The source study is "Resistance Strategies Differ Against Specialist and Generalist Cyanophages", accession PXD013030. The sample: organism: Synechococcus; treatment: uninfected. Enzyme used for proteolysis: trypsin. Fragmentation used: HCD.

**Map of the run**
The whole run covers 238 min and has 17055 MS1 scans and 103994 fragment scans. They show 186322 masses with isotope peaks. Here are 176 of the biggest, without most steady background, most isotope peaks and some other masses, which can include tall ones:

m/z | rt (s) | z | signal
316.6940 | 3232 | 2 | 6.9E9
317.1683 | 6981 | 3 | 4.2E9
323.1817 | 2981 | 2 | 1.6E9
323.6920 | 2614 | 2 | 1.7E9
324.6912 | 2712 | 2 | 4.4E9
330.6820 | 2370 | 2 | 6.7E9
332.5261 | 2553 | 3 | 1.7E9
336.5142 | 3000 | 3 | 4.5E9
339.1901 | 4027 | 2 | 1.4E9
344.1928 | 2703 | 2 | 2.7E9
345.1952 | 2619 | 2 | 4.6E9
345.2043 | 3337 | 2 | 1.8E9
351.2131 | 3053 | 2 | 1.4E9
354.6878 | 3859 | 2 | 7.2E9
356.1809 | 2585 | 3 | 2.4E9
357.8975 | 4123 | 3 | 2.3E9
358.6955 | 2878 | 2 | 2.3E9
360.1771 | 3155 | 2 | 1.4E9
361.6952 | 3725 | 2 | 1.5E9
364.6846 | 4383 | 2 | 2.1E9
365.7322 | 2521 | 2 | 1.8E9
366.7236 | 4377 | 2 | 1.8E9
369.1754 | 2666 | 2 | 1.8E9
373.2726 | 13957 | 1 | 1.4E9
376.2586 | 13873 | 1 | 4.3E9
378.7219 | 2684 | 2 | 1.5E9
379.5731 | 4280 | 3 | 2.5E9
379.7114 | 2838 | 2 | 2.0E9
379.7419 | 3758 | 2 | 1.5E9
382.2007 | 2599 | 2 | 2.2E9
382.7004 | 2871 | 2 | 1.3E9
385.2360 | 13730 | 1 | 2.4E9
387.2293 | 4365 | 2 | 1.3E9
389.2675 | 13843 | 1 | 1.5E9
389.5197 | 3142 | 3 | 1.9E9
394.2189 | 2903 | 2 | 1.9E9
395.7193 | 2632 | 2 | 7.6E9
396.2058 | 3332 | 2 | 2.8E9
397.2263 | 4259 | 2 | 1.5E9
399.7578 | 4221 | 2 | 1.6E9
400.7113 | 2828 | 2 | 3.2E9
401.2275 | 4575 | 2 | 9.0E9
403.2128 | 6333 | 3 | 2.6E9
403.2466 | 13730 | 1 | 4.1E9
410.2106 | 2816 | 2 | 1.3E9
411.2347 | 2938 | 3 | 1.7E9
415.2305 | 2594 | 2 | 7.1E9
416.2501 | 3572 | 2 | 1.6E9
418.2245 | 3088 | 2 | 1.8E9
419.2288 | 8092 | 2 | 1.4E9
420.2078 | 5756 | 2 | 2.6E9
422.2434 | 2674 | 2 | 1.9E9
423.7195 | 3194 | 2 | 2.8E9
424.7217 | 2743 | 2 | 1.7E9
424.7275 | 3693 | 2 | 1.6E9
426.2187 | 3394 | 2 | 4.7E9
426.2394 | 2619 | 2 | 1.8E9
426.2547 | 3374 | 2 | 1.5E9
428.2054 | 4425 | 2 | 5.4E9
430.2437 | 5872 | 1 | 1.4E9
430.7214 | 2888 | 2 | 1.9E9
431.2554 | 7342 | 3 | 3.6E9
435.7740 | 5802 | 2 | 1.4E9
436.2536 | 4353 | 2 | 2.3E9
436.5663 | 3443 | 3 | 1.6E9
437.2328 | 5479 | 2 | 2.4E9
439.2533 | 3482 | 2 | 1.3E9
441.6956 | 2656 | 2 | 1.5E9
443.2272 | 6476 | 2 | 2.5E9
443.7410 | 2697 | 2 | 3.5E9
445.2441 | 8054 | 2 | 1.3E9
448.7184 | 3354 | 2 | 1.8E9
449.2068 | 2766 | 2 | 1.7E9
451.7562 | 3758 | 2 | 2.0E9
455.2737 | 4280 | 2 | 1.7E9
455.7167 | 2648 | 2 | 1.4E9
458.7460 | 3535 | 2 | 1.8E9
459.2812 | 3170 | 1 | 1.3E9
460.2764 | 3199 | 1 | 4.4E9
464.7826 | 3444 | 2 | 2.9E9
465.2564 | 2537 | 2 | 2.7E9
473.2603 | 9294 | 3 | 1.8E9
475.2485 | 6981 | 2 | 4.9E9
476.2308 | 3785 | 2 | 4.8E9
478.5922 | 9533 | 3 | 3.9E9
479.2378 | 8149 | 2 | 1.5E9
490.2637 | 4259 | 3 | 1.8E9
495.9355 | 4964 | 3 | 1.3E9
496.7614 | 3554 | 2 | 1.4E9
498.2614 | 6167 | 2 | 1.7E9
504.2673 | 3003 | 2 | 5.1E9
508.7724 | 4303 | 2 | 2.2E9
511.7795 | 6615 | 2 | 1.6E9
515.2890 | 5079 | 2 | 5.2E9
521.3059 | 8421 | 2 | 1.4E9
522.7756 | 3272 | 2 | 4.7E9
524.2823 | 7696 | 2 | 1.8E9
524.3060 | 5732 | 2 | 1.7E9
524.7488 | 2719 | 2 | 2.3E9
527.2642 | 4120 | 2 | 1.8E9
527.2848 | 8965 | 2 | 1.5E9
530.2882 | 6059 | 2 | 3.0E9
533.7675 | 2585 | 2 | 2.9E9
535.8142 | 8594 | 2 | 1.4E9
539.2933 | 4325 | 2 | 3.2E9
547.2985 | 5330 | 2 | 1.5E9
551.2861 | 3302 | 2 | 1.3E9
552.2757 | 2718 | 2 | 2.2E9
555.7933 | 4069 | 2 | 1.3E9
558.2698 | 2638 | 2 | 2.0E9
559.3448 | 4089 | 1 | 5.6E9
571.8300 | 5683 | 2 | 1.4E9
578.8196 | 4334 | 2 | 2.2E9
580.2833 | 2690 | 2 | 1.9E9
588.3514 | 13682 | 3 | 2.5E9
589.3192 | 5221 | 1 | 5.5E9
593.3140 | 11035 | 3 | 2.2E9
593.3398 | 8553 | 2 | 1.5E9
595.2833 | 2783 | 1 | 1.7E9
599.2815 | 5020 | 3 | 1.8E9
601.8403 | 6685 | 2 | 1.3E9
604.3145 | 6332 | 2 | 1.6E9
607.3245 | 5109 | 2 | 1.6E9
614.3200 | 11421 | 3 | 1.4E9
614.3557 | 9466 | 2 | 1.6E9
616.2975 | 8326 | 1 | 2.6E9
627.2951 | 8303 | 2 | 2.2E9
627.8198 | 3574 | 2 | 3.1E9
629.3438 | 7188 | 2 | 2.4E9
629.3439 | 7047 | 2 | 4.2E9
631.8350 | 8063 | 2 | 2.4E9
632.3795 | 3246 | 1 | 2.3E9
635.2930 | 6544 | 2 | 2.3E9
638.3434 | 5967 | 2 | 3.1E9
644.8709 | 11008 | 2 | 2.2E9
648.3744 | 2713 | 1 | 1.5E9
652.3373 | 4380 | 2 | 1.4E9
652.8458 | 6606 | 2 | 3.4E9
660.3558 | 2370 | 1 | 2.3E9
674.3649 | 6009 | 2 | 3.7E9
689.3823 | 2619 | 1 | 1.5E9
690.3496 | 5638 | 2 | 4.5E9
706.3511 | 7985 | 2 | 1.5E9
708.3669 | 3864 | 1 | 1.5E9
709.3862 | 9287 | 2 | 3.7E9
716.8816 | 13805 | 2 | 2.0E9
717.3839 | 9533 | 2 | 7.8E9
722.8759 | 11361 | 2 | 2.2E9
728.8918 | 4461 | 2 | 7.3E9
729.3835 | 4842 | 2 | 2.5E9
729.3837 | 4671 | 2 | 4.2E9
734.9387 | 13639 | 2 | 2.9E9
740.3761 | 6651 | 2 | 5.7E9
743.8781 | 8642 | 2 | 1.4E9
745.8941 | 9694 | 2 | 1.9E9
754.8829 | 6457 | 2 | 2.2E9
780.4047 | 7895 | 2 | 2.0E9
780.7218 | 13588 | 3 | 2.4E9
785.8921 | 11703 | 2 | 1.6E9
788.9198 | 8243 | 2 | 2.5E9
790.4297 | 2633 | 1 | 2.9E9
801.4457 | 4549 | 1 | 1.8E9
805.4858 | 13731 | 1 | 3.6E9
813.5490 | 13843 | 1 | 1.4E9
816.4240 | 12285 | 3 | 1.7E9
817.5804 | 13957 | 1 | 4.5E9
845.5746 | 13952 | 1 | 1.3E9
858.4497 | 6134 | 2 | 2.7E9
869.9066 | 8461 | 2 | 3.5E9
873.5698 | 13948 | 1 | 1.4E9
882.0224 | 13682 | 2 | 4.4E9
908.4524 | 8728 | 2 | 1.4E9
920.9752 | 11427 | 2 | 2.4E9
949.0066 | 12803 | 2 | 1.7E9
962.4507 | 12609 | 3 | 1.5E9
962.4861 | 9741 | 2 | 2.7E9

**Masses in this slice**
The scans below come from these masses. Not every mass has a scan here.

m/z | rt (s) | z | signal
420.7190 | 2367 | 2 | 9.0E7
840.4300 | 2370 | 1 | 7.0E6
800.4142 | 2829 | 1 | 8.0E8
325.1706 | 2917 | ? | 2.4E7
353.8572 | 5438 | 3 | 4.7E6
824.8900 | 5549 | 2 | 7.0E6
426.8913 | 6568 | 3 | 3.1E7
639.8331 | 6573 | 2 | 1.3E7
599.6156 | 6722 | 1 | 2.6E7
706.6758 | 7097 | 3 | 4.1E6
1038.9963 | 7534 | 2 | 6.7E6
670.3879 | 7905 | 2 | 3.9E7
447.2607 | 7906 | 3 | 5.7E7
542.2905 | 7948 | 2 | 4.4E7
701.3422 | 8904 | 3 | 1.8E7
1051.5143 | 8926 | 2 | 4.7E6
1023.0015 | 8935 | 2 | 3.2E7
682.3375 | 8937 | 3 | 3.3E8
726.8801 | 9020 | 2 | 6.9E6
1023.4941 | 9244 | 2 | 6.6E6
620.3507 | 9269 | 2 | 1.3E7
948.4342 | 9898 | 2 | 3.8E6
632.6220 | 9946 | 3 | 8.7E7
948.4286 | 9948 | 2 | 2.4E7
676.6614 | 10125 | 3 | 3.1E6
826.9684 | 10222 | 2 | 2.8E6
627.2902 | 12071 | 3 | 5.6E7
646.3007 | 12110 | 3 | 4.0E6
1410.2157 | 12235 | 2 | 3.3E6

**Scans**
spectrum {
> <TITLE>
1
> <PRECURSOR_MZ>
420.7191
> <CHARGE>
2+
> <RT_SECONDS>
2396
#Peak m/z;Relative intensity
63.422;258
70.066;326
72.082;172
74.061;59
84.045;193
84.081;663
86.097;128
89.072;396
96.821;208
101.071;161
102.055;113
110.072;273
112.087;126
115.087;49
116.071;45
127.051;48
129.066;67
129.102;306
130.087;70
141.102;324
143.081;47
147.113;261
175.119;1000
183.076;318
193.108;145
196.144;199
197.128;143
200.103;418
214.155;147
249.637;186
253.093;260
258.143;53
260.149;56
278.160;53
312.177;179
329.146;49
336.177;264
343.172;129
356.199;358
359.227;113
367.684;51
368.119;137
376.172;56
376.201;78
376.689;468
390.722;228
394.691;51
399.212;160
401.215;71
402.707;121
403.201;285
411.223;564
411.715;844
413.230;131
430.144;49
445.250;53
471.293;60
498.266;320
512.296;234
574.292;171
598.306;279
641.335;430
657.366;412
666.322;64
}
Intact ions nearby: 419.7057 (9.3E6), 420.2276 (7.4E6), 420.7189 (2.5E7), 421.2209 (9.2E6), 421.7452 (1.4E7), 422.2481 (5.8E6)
Interpreted peaks:
84.045	imm E-H2O
86.097	imm L/I
101.071	imm Q
102.055	imm E
110.072	imm H
112.087	imm R-NH3
175.119	y1
183.076	b2-NH3
200.103	b2
312.177	y2
329.146	b3
376.201	y6-H2O(2+)
376.689	y6-NH3(2+)
399.212	y3
411.715	precursor-H2O(2+)
512.296	y4
641.335	y5
666.322	b6
Plausible peptides:
#1 AQELSHR	very high

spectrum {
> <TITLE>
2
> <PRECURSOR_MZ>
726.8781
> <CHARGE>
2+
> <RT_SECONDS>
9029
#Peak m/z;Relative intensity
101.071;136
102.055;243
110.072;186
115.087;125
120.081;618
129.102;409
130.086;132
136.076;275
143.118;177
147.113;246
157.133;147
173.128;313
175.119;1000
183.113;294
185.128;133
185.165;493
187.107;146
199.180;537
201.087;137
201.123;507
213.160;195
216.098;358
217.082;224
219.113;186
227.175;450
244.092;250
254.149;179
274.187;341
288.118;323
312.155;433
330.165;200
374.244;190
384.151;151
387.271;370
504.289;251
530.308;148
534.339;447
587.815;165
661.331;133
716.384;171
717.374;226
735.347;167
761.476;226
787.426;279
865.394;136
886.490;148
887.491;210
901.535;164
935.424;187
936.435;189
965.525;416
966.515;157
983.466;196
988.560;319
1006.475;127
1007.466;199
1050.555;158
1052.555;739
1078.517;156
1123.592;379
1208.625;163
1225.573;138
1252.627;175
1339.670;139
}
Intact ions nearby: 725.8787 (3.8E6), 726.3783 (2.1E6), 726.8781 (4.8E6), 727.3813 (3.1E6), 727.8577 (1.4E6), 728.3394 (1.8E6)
Interpreted peaks:
102.055	imm E
120.081	imm F
173.128	a2
175.119	y1
183.113	b2-H2O
185.165	int. LV-CO
201.087	int. EA
201.123	b2
213.160	int. LV
216.098	int. ASG
217.082	int. SE
274.187	y2
288.118	int. SEA
312.155	b3-H2O
330.165	b3
374.244	int. LFL
387.271	y3
534.339	y4
661.331	y12-H2O(2+)
965.525	y8
988.560	y9-CH4SO
1052.555	y9
1123.592	y10
1252.627	y11
1339.670	y12
Plausible peptides:
#1 ISEASGM[Oxidation]NLFLVR	very high

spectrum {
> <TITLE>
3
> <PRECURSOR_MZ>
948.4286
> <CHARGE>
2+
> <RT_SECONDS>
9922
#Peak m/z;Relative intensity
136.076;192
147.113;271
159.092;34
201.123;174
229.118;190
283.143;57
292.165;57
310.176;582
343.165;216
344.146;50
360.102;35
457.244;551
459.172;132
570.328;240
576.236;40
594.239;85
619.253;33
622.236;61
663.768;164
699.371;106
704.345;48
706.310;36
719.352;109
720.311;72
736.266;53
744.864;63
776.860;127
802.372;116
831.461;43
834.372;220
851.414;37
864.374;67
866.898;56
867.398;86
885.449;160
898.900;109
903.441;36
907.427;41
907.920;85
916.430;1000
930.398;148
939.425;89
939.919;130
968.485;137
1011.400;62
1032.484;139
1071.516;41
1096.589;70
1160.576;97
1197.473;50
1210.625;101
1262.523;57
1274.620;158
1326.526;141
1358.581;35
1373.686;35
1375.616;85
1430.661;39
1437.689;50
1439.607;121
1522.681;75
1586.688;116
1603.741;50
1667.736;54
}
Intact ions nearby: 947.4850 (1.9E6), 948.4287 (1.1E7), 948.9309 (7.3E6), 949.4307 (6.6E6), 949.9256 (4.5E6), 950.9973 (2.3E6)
Interpreted peaks:
136.076	imm Y
147.113	y1
159.092	imm W
201.123	a2
229.118	b2
292.165	y2-H2O
310.176	y2
344.146	b3
360.102	int. EDD
457.244	y3
459.172	b4
570.328	y4
594.239	a5
622.236	b5
663.768	b10(2+)
699.371	y5
719.352	y10(2+)
720.311	b11(2+)
744.864	y11-CH4SO(2+)
776.860	y11(2+)
802.372	y12-CH4SO(2+)
834.372	y12(2+)
864.374	b7
866.898	y13-CH4SO(2+)
867.398	y13-CH4SO(2+)+i
885.449	y6
898.900	y13(2+)
916.430	precursor-CH4SO(2+)
939.425	precursor-H2O(2+)
939.919	precursor-NH3(2+)
968.485	y7-CH4SO
1011.400	b8
1032.484	y7
1160.576	y8
1197.473	b9
1210.625	y9-CH4SO
1262.523	b10-CH4SO
1274.620	y9
1326.526	b10
1373.686	y10-CH4SO
1375.616	b11-CH4SO
1437.689	y10
1439.607	b11
1522.681	b12-CH4SO
1586.688	b12
1603.741	y12-CH4SO
1667.736	y12
Plausible peptides:
#1 VEDDYNKM[Oxidation]WEIFYK	very high

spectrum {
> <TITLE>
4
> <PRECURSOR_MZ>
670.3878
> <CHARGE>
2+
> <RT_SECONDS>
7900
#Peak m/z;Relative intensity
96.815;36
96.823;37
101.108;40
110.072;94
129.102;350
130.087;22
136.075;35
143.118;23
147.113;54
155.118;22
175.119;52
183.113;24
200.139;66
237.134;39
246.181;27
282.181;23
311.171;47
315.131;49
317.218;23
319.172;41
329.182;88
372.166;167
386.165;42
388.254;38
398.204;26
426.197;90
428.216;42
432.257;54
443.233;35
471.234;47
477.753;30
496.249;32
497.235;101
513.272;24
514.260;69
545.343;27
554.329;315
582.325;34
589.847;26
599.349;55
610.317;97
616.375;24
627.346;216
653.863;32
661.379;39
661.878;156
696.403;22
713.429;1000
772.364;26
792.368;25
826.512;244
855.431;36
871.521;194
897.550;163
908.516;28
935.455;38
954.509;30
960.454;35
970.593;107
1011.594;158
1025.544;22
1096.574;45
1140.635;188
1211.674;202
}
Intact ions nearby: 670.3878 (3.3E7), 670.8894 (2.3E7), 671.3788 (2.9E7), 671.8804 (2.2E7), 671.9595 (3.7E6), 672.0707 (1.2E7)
Interpreted peaks:
101.108	a1
175.119	y1
183.113	b2-NH3
200.139	b2
282.181	int. ALP
311.171	b3-H2O
315.131	int. AEN
319.172	y3
329.182	b3
386.165	int. AENA
426.197	b4-NH3
428.216	int. ENAL
432.257	y4
496.249	b5-H2O
497.235	b5-NH3
514.260	b5
545.343	y5
599.349	y6-NH3
610.317	b6-NH3
616.375	y6
627.346	b6
661.379	precursor-H2O(2+)
661.878	precursor-NH3(2+)
696.403	y7-NH3
713.429	y7
826.512	y8
897.550	y9
908.516	b9
1011.594	y10
1140.635	y11
1211.674	y12
Plausible peptides:
#1 KAENALPAILSGR	very high
Looks chimeric with: YAHVGDVIVAAVK (2+, m/z 671.38): y1 147.113, y2 246.181, y3 317.218, b3 372.166, y4 388.254, b4 471.234, b8 855.431, y9 871.521, b9 954.509, y10 970.593, b10 1025.544, b11 1096.574

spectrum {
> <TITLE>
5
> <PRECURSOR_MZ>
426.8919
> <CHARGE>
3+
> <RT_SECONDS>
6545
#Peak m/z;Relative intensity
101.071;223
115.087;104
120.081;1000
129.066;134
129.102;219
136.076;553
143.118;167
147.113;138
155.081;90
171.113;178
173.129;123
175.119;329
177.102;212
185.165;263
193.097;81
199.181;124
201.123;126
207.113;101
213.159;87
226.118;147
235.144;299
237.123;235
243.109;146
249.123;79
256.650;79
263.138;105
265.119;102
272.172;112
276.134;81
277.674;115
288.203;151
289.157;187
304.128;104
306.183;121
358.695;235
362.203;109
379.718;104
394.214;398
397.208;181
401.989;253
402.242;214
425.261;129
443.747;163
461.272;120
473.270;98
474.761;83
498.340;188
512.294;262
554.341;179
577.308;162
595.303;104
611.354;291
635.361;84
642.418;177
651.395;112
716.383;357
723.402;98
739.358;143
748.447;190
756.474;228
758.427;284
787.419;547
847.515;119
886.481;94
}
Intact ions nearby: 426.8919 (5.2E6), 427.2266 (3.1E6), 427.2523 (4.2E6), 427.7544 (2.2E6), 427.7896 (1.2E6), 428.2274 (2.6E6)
Interpreted peaks:
101.071	a2
120.081	imm F
129.066	b2
136.076	imm Y
175.119	y1
256.650	y4(2+)
276.134	int. AGF
288.203	y2
358.695	y6(2+)
394.214	y7(2+)
425.261	y3
443.747	y8(2+)
512.294	y4
595.303	y11-H2O(2+)
716.383	y6
787.419	y7
886.481	y8
Plausible peptides:
#1 AGTYVAGFSHLR	very high

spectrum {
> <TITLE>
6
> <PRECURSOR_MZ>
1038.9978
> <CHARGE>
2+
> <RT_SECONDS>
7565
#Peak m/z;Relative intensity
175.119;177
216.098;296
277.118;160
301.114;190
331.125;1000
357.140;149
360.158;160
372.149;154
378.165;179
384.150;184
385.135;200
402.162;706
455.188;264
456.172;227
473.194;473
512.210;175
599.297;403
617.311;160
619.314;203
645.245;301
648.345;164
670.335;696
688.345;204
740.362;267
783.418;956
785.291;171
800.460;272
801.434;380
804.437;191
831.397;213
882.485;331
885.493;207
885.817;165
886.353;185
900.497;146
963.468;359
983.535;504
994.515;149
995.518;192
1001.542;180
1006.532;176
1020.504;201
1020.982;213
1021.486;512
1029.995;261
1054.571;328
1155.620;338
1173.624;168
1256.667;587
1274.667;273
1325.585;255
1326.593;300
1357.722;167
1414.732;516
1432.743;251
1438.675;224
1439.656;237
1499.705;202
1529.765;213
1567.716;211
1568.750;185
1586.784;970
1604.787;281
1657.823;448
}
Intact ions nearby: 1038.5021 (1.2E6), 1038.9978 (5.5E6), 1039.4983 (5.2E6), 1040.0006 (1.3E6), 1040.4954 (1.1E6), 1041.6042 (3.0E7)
Interpreted peaks:
216.098	b2
301.114	int. NDA
331.125	b3
372.149	int. NDAA
384.150	b4-H2O
385.135	b4-NH3
402.162	b4
455.188	b5-H2O
456.172	b5-NH3
473.194	b5
512.210	b6-H2O
617.311	y5
645.245	b7
688.345	y6
801.434	y7
886.353	b10-H2O
900.497	y8
983.535	y9-H2O
1001.542	y9
1029.995	precursor-H2O(2+)
1054.571	y10-H2O
1155.620	y11-H2O
1173.624	y11
1256.667	y12-H2O
1274.667	y12
1357.722	y13-H2O
1414.732	y14-H2O
1432.743	y14
1529.765	y15-H2O
1586.784	y16-H2O
1604.787	y16
1657.823	y17-H2O
Plausible peptides:
#1 TNDAAGDGTTTATVLAH[Oxidation]AM[Oxidation]VK	moderate

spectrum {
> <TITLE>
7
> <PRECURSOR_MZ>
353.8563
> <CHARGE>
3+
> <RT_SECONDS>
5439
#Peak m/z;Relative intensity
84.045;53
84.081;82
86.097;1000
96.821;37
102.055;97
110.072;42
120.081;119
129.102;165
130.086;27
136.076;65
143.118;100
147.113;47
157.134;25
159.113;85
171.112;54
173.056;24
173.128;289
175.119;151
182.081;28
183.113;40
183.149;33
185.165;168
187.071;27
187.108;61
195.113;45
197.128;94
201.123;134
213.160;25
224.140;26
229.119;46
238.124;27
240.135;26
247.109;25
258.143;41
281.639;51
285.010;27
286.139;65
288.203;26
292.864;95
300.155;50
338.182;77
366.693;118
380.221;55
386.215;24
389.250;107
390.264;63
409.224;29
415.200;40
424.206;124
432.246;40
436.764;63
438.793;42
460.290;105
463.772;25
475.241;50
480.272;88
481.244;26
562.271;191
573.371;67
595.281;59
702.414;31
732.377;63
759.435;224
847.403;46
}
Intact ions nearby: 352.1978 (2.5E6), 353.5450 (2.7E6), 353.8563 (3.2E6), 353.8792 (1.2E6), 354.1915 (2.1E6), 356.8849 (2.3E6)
Interpreted peaks:
86.097	imm L/I
110.072	imm H
136.076	imm Y
143.118	int. GL-CO
171.112	int. GL
173.056	int. DG
173.128	int. LS-CO
175.119	y1
183.113	int. LS-H2O
185.165	a2
201.123	int. LS
213.160	b2
229.119	int. LD
238.124	y3(2+)
240.135	int. GLS-H2O
258.143	int. GLS
281.639	y4(2+)
286.139	int. LDG
338.182	y2
366.693	y6(2+)
415.200	y7-H2O(2+)
424.206	y7(2+)
475.241	y3
562.271	y4
732.377	y6
847.403	y7
Plausible peptides:
#1 VLDGLSHYR	very high

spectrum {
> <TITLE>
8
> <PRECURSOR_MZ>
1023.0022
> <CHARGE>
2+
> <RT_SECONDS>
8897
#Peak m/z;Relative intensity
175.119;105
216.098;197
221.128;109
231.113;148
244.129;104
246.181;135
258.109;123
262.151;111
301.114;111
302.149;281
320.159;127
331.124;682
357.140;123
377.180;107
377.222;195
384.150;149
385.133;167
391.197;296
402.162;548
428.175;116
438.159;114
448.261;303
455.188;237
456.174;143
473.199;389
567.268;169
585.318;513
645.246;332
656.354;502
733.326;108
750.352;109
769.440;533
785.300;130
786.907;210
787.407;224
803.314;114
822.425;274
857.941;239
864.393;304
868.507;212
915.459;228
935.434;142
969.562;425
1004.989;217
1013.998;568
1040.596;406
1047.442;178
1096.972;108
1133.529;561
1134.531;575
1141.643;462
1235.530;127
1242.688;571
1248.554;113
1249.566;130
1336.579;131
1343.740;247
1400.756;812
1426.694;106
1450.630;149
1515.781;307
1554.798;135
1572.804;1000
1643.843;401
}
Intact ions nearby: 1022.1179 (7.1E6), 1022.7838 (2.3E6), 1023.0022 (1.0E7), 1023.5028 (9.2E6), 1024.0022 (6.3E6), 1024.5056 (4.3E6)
Interpreted peaks:
216.098	b2
246.181	y2
258.109	int. DAA
301.114	int. NDA
331.124	b3
377.222	y3
384.150	b4-H2O
385.133	b4-NH3
402.162	b4
448.261	y4
455.188	b5-H2O
456.174	b5-NH3
473.199	b5
585.318	y5
645.246	b7
656.354	y6
769.440	y7
785.300	b9-H2O
786.907	y16(2+)
787.407	y16(2+)+i
803.314	b9
822.425	y17(2+)
857.941	y18(2+)
868.507	y8
915.459	y19(2+)
969.562	y9
1013.998	precursor-H2O(2+)
1040.596	y10
1141.643	y11
1242.688	y12
1343.740	y13
1400.756	y14
1515.781	y15
1554.798	y16-H2O
1572.804	y16
1643.843	y17
Plausible peptides:
#1 TNDAAGDGTTTATVLAHAMVK	very high

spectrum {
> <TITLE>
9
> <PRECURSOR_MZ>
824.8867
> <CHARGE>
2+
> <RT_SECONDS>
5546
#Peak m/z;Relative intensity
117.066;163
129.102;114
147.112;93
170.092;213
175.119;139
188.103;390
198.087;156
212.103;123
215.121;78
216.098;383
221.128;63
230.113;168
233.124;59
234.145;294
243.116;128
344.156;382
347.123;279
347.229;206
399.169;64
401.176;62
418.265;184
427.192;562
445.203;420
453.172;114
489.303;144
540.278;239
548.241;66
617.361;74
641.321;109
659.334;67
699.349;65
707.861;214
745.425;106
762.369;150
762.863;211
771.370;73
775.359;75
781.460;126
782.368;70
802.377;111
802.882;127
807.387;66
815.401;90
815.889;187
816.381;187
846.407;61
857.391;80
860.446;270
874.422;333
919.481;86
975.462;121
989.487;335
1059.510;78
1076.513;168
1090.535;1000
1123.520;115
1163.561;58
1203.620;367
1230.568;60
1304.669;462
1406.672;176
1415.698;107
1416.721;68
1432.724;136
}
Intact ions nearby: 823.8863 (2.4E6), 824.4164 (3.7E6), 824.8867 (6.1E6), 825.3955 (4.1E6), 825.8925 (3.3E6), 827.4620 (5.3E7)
Interpreted peaks:
117.066	a2
175.119	y1
427.192	b5
548.241	y6
815.889	precursor-H2O(2+)
816.381	precursor-NH3(2+)
846.407	y9
1123.520	y11
Plausible peptides:
#1 SGGPQVNYQAVGSGS[Formyl]GR	very low
#2 SGGPQVNYQAVGS[Formyl]GSGR	very low

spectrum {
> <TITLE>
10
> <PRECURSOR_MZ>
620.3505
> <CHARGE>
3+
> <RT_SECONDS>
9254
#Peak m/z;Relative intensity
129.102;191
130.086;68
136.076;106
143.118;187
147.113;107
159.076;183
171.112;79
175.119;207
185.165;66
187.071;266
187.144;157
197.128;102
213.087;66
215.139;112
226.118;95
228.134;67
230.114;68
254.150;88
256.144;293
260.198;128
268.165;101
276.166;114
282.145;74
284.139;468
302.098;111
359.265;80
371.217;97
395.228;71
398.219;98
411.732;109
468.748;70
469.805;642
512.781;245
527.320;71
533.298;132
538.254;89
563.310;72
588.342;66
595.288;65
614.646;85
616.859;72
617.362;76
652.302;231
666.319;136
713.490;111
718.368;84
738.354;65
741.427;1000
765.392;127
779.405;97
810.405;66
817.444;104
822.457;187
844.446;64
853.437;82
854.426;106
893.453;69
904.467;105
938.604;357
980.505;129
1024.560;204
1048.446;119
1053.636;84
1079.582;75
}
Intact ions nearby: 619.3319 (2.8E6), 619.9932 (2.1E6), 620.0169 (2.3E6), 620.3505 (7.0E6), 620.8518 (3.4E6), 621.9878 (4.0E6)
Interpreted peaks:
175.119	y1
276.166	y2
398.219	b3
411.732	b7(2+)
533.298	y15(3+)
588.342	y6
616.859	y12(2+)
617.362	y12(2+)+i
822.457	b7
Plausible peptides:
#1 FLHIDPVTLPHAAAVTR via the M+1 peak	moderate

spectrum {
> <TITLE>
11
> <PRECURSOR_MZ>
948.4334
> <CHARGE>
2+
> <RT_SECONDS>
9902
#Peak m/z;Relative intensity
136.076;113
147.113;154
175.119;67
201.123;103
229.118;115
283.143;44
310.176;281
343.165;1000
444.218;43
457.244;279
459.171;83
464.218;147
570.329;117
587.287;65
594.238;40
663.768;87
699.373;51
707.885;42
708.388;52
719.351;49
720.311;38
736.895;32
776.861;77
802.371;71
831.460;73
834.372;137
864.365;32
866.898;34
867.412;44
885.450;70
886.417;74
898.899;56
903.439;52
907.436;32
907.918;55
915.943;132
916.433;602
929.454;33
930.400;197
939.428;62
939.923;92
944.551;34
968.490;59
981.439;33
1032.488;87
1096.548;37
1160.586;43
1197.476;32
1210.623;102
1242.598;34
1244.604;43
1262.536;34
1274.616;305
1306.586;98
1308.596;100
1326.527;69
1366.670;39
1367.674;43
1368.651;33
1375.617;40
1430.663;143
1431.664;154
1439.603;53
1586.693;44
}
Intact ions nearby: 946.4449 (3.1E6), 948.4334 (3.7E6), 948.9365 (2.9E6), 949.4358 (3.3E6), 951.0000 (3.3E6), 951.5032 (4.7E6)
The same precursor as scan 3 and at about the same time. Shared peaks include scan 3's y6, y7, y8, y9, y10(2+), y11(2+), y12(2+) and y13(2+).
Interpreted peaks:
136.076	imm Y
147.113	y1
201.123	a2
229.118	b2
310.176	y2
457.244	y3
459.171	b4
570.329	y4
663.768	b10(2+)
699.373	y5
719.351	y10(2+)
720.311	b11(2+)
776.861	y11(2+)
802.371	y12-CH4SO(2+)
834.372	y12(2+)
864.365	b7
866.898	y13-CH4SO(2+)
885.450	y6
898.899	y13(2+)
916.433	precursor-CH4SO(2+)
939.428	precursor-H2O(2+)
939.923	precursor-NH3(2+)
968.490	y7-CH4SO
1032.488	y7
1160.586	y8
1197.476	b9
1210.623	y9-CH4SO
1262.536	b10-CH4SO
1274.616	y9
1326.527	b10
1375.617	b11-CH4SO
1439.603	b11
1586.693	b12
Plausible peptides:
#1 VEDDYNKM[Oxidation]WEIFYK	very high

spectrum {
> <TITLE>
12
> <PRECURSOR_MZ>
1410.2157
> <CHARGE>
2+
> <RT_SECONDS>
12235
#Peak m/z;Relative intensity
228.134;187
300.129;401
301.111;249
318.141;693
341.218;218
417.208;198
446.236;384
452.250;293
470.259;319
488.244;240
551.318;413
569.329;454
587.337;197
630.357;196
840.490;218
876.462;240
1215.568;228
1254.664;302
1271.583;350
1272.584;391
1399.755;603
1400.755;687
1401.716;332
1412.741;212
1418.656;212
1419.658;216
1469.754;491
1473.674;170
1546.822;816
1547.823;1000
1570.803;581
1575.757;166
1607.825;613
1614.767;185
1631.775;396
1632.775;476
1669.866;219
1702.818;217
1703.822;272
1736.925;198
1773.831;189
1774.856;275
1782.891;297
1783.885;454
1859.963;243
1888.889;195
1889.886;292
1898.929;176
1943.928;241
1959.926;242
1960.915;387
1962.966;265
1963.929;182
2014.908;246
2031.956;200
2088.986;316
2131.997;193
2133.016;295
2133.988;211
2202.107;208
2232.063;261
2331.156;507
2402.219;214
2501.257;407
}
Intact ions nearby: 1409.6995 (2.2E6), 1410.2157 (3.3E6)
Interpreted peaks: none
Plausible peptides: not identified

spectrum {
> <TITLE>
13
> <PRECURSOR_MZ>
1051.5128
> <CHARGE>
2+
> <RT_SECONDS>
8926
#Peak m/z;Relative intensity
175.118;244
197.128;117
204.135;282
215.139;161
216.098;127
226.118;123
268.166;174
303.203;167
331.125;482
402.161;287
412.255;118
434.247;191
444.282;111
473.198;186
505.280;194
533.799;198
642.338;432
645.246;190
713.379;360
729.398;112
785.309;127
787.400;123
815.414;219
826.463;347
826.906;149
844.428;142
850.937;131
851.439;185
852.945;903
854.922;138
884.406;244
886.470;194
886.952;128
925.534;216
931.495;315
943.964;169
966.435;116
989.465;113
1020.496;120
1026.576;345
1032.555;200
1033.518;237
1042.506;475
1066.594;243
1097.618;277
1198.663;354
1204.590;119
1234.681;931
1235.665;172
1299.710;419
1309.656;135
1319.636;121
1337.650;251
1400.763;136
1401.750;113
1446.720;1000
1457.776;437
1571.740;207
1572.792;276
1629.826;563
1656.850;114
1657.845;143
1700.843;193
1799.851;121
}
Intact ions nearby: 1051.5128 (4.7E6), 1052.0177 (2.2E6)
Interpreted peaks: none
Plausible peptides: none found

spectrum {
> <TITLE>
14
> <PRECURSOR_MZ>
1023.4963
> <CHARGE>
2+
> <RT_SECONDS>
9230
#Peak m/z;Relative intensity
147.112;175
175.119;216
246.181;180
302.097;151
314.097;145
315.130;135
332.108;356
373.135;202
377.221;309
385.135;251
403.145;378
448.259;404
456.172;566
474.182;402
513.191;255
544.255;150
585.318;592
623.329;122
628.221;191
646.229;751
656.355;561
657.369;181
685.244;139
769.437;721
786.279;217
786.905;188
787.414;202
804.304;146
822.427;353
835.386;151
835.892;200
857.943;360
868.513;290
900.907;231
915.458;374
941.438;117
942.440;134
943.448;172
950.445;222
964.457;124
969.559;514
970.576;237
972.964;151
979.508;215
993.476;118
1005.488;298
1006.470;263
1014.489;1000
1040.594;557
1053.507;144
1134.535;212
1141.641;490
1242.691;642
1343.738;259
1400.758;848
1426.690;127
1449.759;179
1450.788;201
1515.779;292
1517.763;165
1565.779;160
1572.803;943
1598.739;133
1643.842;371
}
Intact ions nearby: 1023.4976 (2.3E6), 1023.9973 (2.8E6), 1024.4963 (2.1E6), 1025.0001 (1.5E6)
Compared with scan 8, this peptide measures about 0.99 Da heavier. Recurring here: that scan's y14, y15, y16, y16(2+), y17, y17(2+), y18(2+) and y19(2+). Shifted by that mass: scan 8's b3 to 332.108, b4 to 403.145, b5 to 474.182, b7 to 646.229, b9 to 804.304.
Interpreted peaks:
147.112	y1
246.181	y2
302.097	int. N[Deamidated]DA
314.097	b3-H2O
315.130	int. DAAG
332.108	b3
373.135	int. N[Deamidated]DAA
377.221	y3
385.135	b4-H2O
403.145	b4
448.259	y4
456.172	b5-H2O
474.182	b5
513.191	b6-H2O
585.318	y5
628.221	b7-H2O
646.229	b7
656.355	y6
685.244	b8-H2O
769.437	y7
786.905	y16(2+)
804.304	b9
822.427	y17(2+)
835.386	b18(2+)
835.892	b18(2+)+i
857.943	y18(2+)
868.513	y8
900.907	b19(2+)
915.458	y19(2+)
941.438	b20-H2O(2+)
950.445	b20(2+)
964.457	y20-NH3(2+)
969.559	y9
972.964	y20(2+)
1014.489	precursor-H2O(2+)
1040.594	y10
1141.641	y11
1242.691	y12
1343.738	y13
1400.758	y14
1515.779	y15
1572.803	y16
1598.739	b17
1643.842	y17
Plausible peptides:
#1 TN[Deamidated]DAAGDGTTTATVLAHAMVK	very high

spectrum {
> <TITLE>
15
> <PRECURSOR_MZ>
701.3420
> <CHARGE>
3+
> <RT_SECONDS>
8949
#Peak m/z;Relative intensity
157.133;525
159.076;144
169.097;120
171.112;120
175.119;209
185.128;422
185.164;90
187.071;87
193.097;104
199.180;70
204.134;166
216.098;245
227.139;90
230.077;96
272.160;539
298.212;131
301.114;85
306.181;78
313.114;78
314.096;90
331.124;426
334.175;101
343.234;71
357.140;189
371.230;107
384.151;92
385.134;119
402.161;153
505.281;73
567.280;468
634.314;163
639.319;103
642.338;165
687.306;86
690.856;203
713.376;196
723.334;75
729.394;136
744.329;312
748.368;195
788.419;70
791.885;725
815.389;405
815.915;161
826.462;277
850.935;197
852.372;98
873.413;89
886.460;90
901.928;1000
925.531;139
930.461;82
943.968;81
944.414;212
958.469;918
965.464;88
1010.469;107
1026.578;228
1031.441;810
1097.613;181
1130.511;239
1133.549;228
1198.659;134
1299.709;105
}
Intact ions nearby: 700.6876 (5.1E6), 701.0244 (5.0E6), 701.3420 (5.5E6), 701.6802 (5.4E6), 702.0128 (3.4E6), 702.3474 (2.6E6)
Relative to scan 8, this peptide measures about 57.01 Da heavier. Shared peaks include that scan's b2, b3 and b4. Moved by the same mass: that scan's y4 to 505.281, y5 to 642.338, y6 to 713.376, y7 to 826.462, y8 to 925.531.
Interpreted peaks:
204.134	y1
216.098	b2
230.077	int. GDG
272.160	int. ATV
301.114	int. NDA
313.114	b3-H2O
314.096	b3-NH3
331.124	b3
384.151	b4-H2O
385.134	b4-NH3
402.161	b4
505.281	y4
642.338	y5
713.376	y6
729.394	y14(2+)
826.462	y7
850.935	y17(2+)
886.460	y18(2+)
925.531	y8
943.968	y19(2+)
1026.578	y9
1097.613	y10
1198.659	y11
1299.709	y12
Plausible peptides:
#1 TNDAAGDGTTTATVLAHAMVK[Carbamidomethyl]	moderate
#2 TNDAAGDGTTTATVLAHAM[Carbamidomethyl]VK	very low

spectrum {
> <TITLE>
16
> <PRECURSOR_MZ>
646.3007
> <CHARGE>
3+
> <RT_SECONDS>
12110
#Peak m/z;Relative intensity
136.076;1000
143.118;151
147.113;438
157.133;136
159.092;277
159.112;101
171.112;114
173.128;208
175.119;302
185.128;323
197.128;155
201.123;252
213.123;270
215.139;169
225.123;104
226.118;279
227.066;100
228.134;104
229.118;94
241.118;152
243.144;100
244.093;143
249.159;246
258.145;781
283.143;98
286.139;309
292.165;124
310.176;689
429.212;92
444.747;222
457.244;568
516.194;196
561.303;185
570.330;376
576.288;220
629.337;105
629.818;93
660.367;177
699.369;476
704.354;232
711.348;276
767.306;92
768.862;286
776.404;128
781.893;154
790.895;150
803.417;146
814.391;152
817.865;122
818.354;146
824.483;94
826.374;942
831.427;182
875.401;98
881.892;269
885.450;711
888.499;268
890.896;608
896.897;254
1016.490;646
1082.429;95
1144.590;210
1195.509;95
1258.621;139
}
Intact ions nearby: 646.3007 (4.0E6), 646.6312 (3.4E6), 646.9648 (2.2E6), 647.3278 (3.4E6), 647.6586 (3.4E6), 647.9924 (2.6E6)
Against scan 11, this peptide measures about 41.03 Da heavier. The peaks in common include that scan's y1, y2, y3, y4, y5 and y6.
Interpreted peaks:
136.076	imm Y
147.113	y1
159.092	imm W
243.144	int. NK
258.145	a2
286.139	b2
292.165	y2-H2O
310.176	y2
429.212	int. WEI
457.244	y3
516.194	b4
570.330	y4
629.818	y9(2+)
699.369	y5
711.348	y10(2+)
768.862	y11(2+)
817.865	y12-NH3(2+)
826.374	y12(2+)
881.892	y13-H2O(2+)
885.450	y6
890.896	y13(2+)
1016.490	y7
1144.590	y8
1258.621	y9
Plausible peptides:
#1 [Carbamidomethyl]-VEDDYNKMWEIFYK	moderate

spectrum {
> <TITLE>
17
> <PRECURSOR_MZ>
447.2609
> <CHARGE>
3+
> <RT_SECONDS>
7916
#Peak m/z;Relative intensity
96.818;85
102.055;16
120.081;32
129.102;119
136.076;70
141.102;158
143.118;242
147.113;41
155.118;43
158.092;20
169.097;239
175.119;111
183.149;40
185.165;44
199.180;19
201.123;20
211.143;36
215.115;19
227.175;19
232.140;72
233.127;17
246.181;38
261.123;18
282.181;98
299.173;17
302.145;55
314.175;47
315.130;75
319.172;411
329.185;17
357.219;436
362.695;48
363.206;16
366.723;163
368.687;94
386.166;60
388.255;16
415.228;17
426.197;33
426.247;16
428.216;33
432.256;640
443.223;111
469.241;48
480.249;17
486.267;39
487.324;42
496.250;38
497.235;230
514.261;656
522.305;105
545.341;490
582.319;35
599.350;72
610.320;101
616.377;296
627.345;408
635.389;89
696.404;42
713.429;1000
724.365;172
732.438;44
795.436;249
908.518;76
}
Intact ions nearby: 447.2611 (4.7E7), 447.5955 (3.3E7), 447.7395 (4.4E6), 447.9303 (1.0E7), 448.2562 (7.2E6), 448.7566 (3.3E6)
The same neutral mass as scan 4, at another charge and at about the same time. The peaks in common include scan 4's b6, b9, y1, y3, y4, y5, y6 and y7.
Interpreted peaks:
102.055	imm E
141.102	int. PA-CO
158.092	y1-NH3
169.097	int. PA
175.119	y1
183.149	int. LP-CO
199.180	int. IL-CO
201.123	int. LS
211.143	int. LP
215.115	y2-NH3
227.175	int. IL
232.140	y2
282.181	int. ALP
299.173	int. NAL
302.145	y3-NH3
314.175	b6(2+)
315.130	int. AEN
319.172	y3
329.185	b3
357.219	y7(2+)
386.166	int. AENA
415.228	y4-NH3
426.197	b4-NH3
428.216	int. ENAL
432.256	y4
443.223	b4
486.267	a5
496.250	b5-H2O
497.235	b5-NH3
514.261	b5
545.341	y5
599.350	y6-NH3
610.320	b6-NH3
616.377	y6
627.345	b6
696.404	y7-NH3
713.429	y7
795.436	b8
908.518	b9
Plausible peptides:
#1 KAENALPAILSGR	very high

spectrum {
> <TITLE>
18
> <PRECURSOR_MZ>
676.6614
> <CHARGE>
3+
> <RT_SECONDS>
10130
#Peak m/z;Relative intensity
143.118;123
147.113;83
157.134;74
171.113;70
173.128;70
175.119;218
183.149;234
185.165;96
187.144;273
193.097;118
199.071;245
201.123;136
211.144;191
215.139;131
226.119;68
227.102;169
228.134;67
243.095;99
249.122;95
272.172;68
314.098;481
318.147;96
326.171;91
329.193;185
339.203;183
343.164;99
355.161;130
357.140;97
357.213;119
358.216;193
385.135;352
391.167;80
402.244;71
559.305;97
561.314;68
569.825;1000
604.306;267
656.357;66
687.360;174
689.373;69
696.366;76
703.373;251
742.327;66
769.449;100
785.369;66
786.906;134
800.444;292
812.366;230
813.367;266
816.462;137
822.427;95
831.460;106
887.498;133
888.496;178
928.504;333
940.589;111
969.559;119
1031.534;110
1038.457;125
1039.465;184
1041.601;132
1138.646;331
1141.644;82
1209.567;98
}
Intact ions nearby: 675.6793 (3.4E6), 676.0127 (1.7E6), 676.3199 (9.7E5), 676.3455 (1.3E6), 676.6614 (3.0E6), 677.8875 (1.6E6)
Interpreted peaks:
147.113	y1
199.071	b2
314.098	b3
357.140	a4
385.135	b4
656.357	y6
769.449	y7
786.906	y16(2+)
822.427	y17(2+)
969.559	y9
1141.644	y11
Plausible peptides:
#1 TN[Ammonia-loss]DAAGDGTTTATVLAHAMVK	low

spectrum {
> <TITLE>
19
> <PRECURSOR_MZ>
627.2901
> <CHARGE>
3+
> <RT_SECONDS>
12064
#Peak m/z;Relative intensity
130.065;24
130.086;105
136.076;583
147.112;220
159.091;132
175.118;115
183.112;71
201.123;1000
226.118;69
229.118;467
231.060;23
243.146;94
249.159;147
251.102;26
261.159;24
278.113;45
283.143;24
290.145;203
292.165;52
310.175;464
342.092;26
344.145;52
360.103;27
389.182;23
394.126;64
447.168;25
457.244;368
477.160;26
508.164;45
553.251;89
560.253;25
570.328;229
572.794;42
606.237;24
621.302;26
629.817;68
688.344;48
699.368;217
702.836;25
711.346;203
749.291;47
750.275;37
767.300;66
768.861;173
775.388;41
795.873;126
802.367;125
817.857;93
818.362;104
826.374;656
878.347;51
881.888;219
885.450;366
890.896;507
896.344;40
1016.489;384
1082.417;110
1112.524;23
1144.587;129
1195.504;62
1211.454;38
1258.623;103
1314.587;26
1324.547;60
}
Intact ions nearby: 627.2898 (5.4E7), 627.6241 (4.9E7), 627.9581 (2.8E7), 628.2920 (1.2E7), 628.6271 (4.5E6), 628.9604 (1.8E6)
Against scan 3, this peptide measures about 15.99 Da lighter. The peaks in common include scan 3's b2, b3, y1, y2, y3, y4, y5 and y6. Shifted by that mass, divided by the ion's charge: that scan's y7 to 1016.489, y8 to 1144.587, y9 to 1258.623, y10(2+) to 711.346, y11(2+) to 768.861.
Interpreted peaks:
130.086	y1-NH3
136.076	imm Y
147.112	y1
159.091	imm W
201.123	a2
229.118	b2
231.060	int. DD
243.146	int. NK
261.159	int. IF
278.113	int. YN
292.165	y2-H2O
310.175	y2
342.092	int. EDD-H2O
344.145	b3
360.103	int. EDD
394.126	int. DDY
447.168	int. MWE
457.244	y3
508.164	int. DDYN
560.253	int. MWEI
570.328	y4
572.794	y8(2+)
621.302	y9-NH3(2+)
629.817	y9(2+)
699.368	y5
702.836	y10-NH3(2+)
711.346	y10(2+)
768.861	y11(2+)
817.857	y12-NH3(2+)
818.362	y12-NH3(2+)+i
826.374	y12(2+)
881.888	y13-H2O(2+)
885.450	y6
890.896	y13(2+)
1016.489	y7
1144.587	y8
1258.623	y9
Plausible peptides:
#1 VEDDYNKMWEIFYK	very high

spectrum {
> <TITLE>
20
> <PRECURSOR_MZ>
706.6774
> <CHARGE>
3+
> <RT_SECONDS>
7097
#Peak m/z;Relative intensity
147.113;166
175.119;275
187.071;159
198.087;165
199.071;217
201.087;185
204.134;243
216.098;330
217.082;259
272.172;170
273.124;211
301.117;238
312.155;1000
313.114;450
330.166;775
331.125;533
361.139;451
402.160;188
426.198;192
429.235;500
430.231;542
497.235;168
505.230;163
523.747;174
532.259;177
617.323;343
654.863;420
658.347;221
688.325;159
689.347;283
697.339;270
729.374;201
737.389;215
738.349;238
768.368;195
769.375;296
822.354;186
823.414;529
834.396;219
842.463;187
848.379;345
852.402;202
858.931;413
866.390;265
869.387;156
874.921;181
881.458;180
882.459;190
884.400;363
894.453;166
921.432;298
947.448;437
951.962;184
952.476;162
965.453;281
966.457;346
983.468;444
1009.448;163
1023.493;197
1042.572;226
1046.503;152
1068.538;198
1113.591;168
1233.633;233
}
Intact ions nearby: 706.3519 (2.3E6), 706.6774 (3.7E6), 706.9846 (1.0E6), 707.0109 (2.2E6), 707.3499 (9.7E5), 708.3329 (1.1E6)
Against scan 8, this peptide measures about 73.02 Da heavier. Recurring here: scan 8's b2, b3 and b4. Shifted by that mass, divided by the ion's charge: scan 8's y6 to 729.374, y7 to 842.463, y9 to 1042.572, y16(2+) to 823.414, y17(2+) to 858.931.
Interpreted peaks:
147.113	y1
198.087	b2-H2O
199.071	b2-NH3
216.098	b2
301.117	int. NDA
313.114	b3-H2O
331.125	b3
402.160	b4
658.347	y12(2+)
729.374	y6
737.389	y14(2+)
823.414	y16(2+)
842.463	y7
858.931	y17(2+)
894.453	y18(2+)
951.962	y19(2+)
1042.572	y9
Plausible peptides:
#1 TNDAAGDGTTTATVLAH[Carbamidomethyl]AM[Oxidation]VK	low
#2 TNDAAGDGTTTATVLAHAM[Oxidation]VK[Carbamidomethyl]	very low

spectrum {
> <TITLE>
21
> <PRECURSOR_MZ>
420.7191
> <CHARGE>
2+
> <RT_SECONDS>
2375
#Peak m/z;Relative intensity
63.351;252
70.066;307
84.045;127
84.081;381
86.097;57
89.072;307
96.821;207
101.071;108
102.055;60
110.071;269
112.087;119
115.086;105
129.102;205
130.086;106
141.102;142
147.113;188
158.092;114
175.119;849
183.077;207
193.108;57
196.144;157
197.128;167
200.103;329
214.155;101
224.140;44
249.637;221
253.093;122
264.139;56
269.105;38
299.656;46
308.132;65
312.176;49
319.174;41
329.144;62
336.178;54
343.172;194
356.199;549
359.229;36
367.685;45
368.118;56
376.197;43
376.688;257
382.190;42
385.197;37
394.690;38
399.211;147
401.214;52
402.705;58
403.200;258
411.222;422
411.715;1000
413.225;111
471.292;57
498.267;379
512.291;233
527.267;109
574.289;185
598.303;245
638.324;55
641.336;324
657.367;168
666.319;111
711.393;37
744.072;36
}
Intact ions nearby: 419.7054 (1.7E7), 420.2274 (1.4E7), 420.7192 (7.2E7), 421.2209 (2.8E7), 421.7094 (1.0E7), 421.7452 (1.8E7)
Same precursor as scan 1 and at about the same time. Shared peaks include scan 1's b2, b3, b6, y1, y2, y3, y4 and y5.
Interpreted peaks:
84.045	imm E-H2O
86.097	imm L/I
101.071	imm Q
102.055	imm E
110.071	imm H
112.087	imm R-NH3
158.092	y1-NH3
175.119	y1
183.077	b2-NH3
200.103	b2
312.176	y2
329.144	b3
376.197	y6-H2O(2+)
376.688	y6-NH3(2+)
382.190	y3-NH3
385.197	y6(2+)
399.211	y3
411.715	precursor-H2O(2+)
512.291	y4
638.324	a6
641.336	y5
666.319	b6
Plausible peptides:
#1 AQELSHR	very high
Looks chimeric with: QLANTHR (2+, m/z 420.23): y3 413.225, y4 527.267, y5 598.303, y6 711.393

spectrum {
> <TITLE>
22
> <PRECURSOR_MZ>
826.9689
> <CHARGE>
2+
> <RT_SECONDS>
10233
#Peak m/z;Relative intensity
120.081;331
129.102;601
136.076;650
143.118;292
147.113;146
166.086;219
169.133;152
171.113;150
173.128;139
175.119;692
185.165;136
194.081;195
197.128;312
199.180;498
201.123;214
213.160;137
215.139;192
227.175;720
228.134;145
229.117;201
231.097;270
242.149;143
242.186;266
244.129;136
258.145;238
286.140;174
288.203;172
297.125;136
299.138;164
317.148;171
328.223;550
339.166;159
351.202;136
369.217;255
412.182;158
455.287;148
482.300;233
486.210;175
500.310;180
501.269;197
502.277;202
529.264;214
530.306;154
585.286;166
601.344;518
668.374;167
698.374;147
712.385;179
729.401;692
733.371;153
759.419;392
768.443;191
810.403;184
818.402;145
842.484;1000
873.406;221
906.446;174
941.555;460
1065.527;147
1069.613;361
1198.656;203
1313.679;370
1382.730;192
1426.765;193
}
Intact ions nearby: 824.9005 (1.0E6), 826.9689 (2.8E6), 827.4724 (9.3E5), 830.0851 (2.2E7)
Interpreted peaks:
175.119	y1
199.180	a2
227.175	b2
288.203	y2
455.287	b4
530.306	y4
601.344	y5
712.385	b6
729.401	y6
842.484	y7
941.555	y8
1069.613	y9
1198.656	y10
1313.679	y11
1426.765	y12
Plausible peptides:
#1 LLLDEQVLQANQIR	very high

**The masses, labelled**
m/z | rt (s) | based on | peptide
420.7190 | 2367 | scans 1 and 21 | AQELSHR
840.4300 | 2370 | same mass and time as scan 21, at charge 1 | AQELSHR
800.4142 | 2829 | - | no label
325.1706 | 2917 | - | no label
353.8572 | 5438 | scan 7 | VLDGLSHYR
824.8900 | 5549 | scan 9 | SGGPQVNYQAVGSGS[Formyl]GR (only a guess)
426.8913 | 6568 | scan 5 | AGTYVAGFSHLR
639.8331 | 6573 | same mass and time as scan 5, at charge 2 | AGTYVAGFSHLR
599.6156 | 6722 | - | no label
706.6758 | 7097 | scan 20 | TNDAAGDGTTTATVLAH[Carbamidomethyl]AM[Oxidation]VK (uncertain)
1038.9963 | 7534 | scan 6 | TNDAAGDGTTTATVLAH[Oxidation]AM[Oxidation]VK (uncertain)
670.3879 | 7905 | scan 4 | KAENALPAILSGR
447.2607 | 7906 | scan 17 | KAENALPAILSGR
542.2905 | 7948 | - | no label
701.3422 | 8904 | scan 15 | TNDAAGDGTTTATVLAHAMVK[Carbamidomethyl] (uncertain)
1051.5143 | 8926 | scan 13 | no label
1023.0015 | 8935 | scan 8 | TNDAAGDGTTTATVLAHAMVK
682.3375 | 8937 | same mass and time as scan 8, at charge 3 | TNDAAGDGTTTATVLAHAMVK
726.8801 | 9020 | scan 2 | ISEASGM[Oxidation]NLFLVR
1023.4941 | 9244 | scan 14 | TN[Deamidated]DAAGDGTTTATVLAHAMVK
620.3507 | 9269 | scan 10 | FLHIDPVTLPHAAAVTR via the M+1 peak (uncertain)
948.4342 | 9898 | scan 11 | VEDDYNKM[Oxidation]WEIFYK
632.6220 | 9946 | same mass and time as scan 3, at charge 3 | VEDDYNKM[Oxidation]WEIFYK
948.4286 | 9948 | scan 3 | VEDDYNKM[Oxidation]WEIFYK
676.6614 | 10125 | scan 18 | TN[Ammonia-loss]DAAGDGTTTATVLAHAMVK (only a guess)
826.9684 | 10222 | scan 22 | LLLDEQVLQANQIR
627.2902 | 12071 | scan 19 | VEDDYNKMWEIFYK
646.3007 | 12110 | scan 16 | [Carbamidomethyl]-VEDDYNKMWEIFYK (uncertain)
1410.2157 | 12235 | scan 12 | no label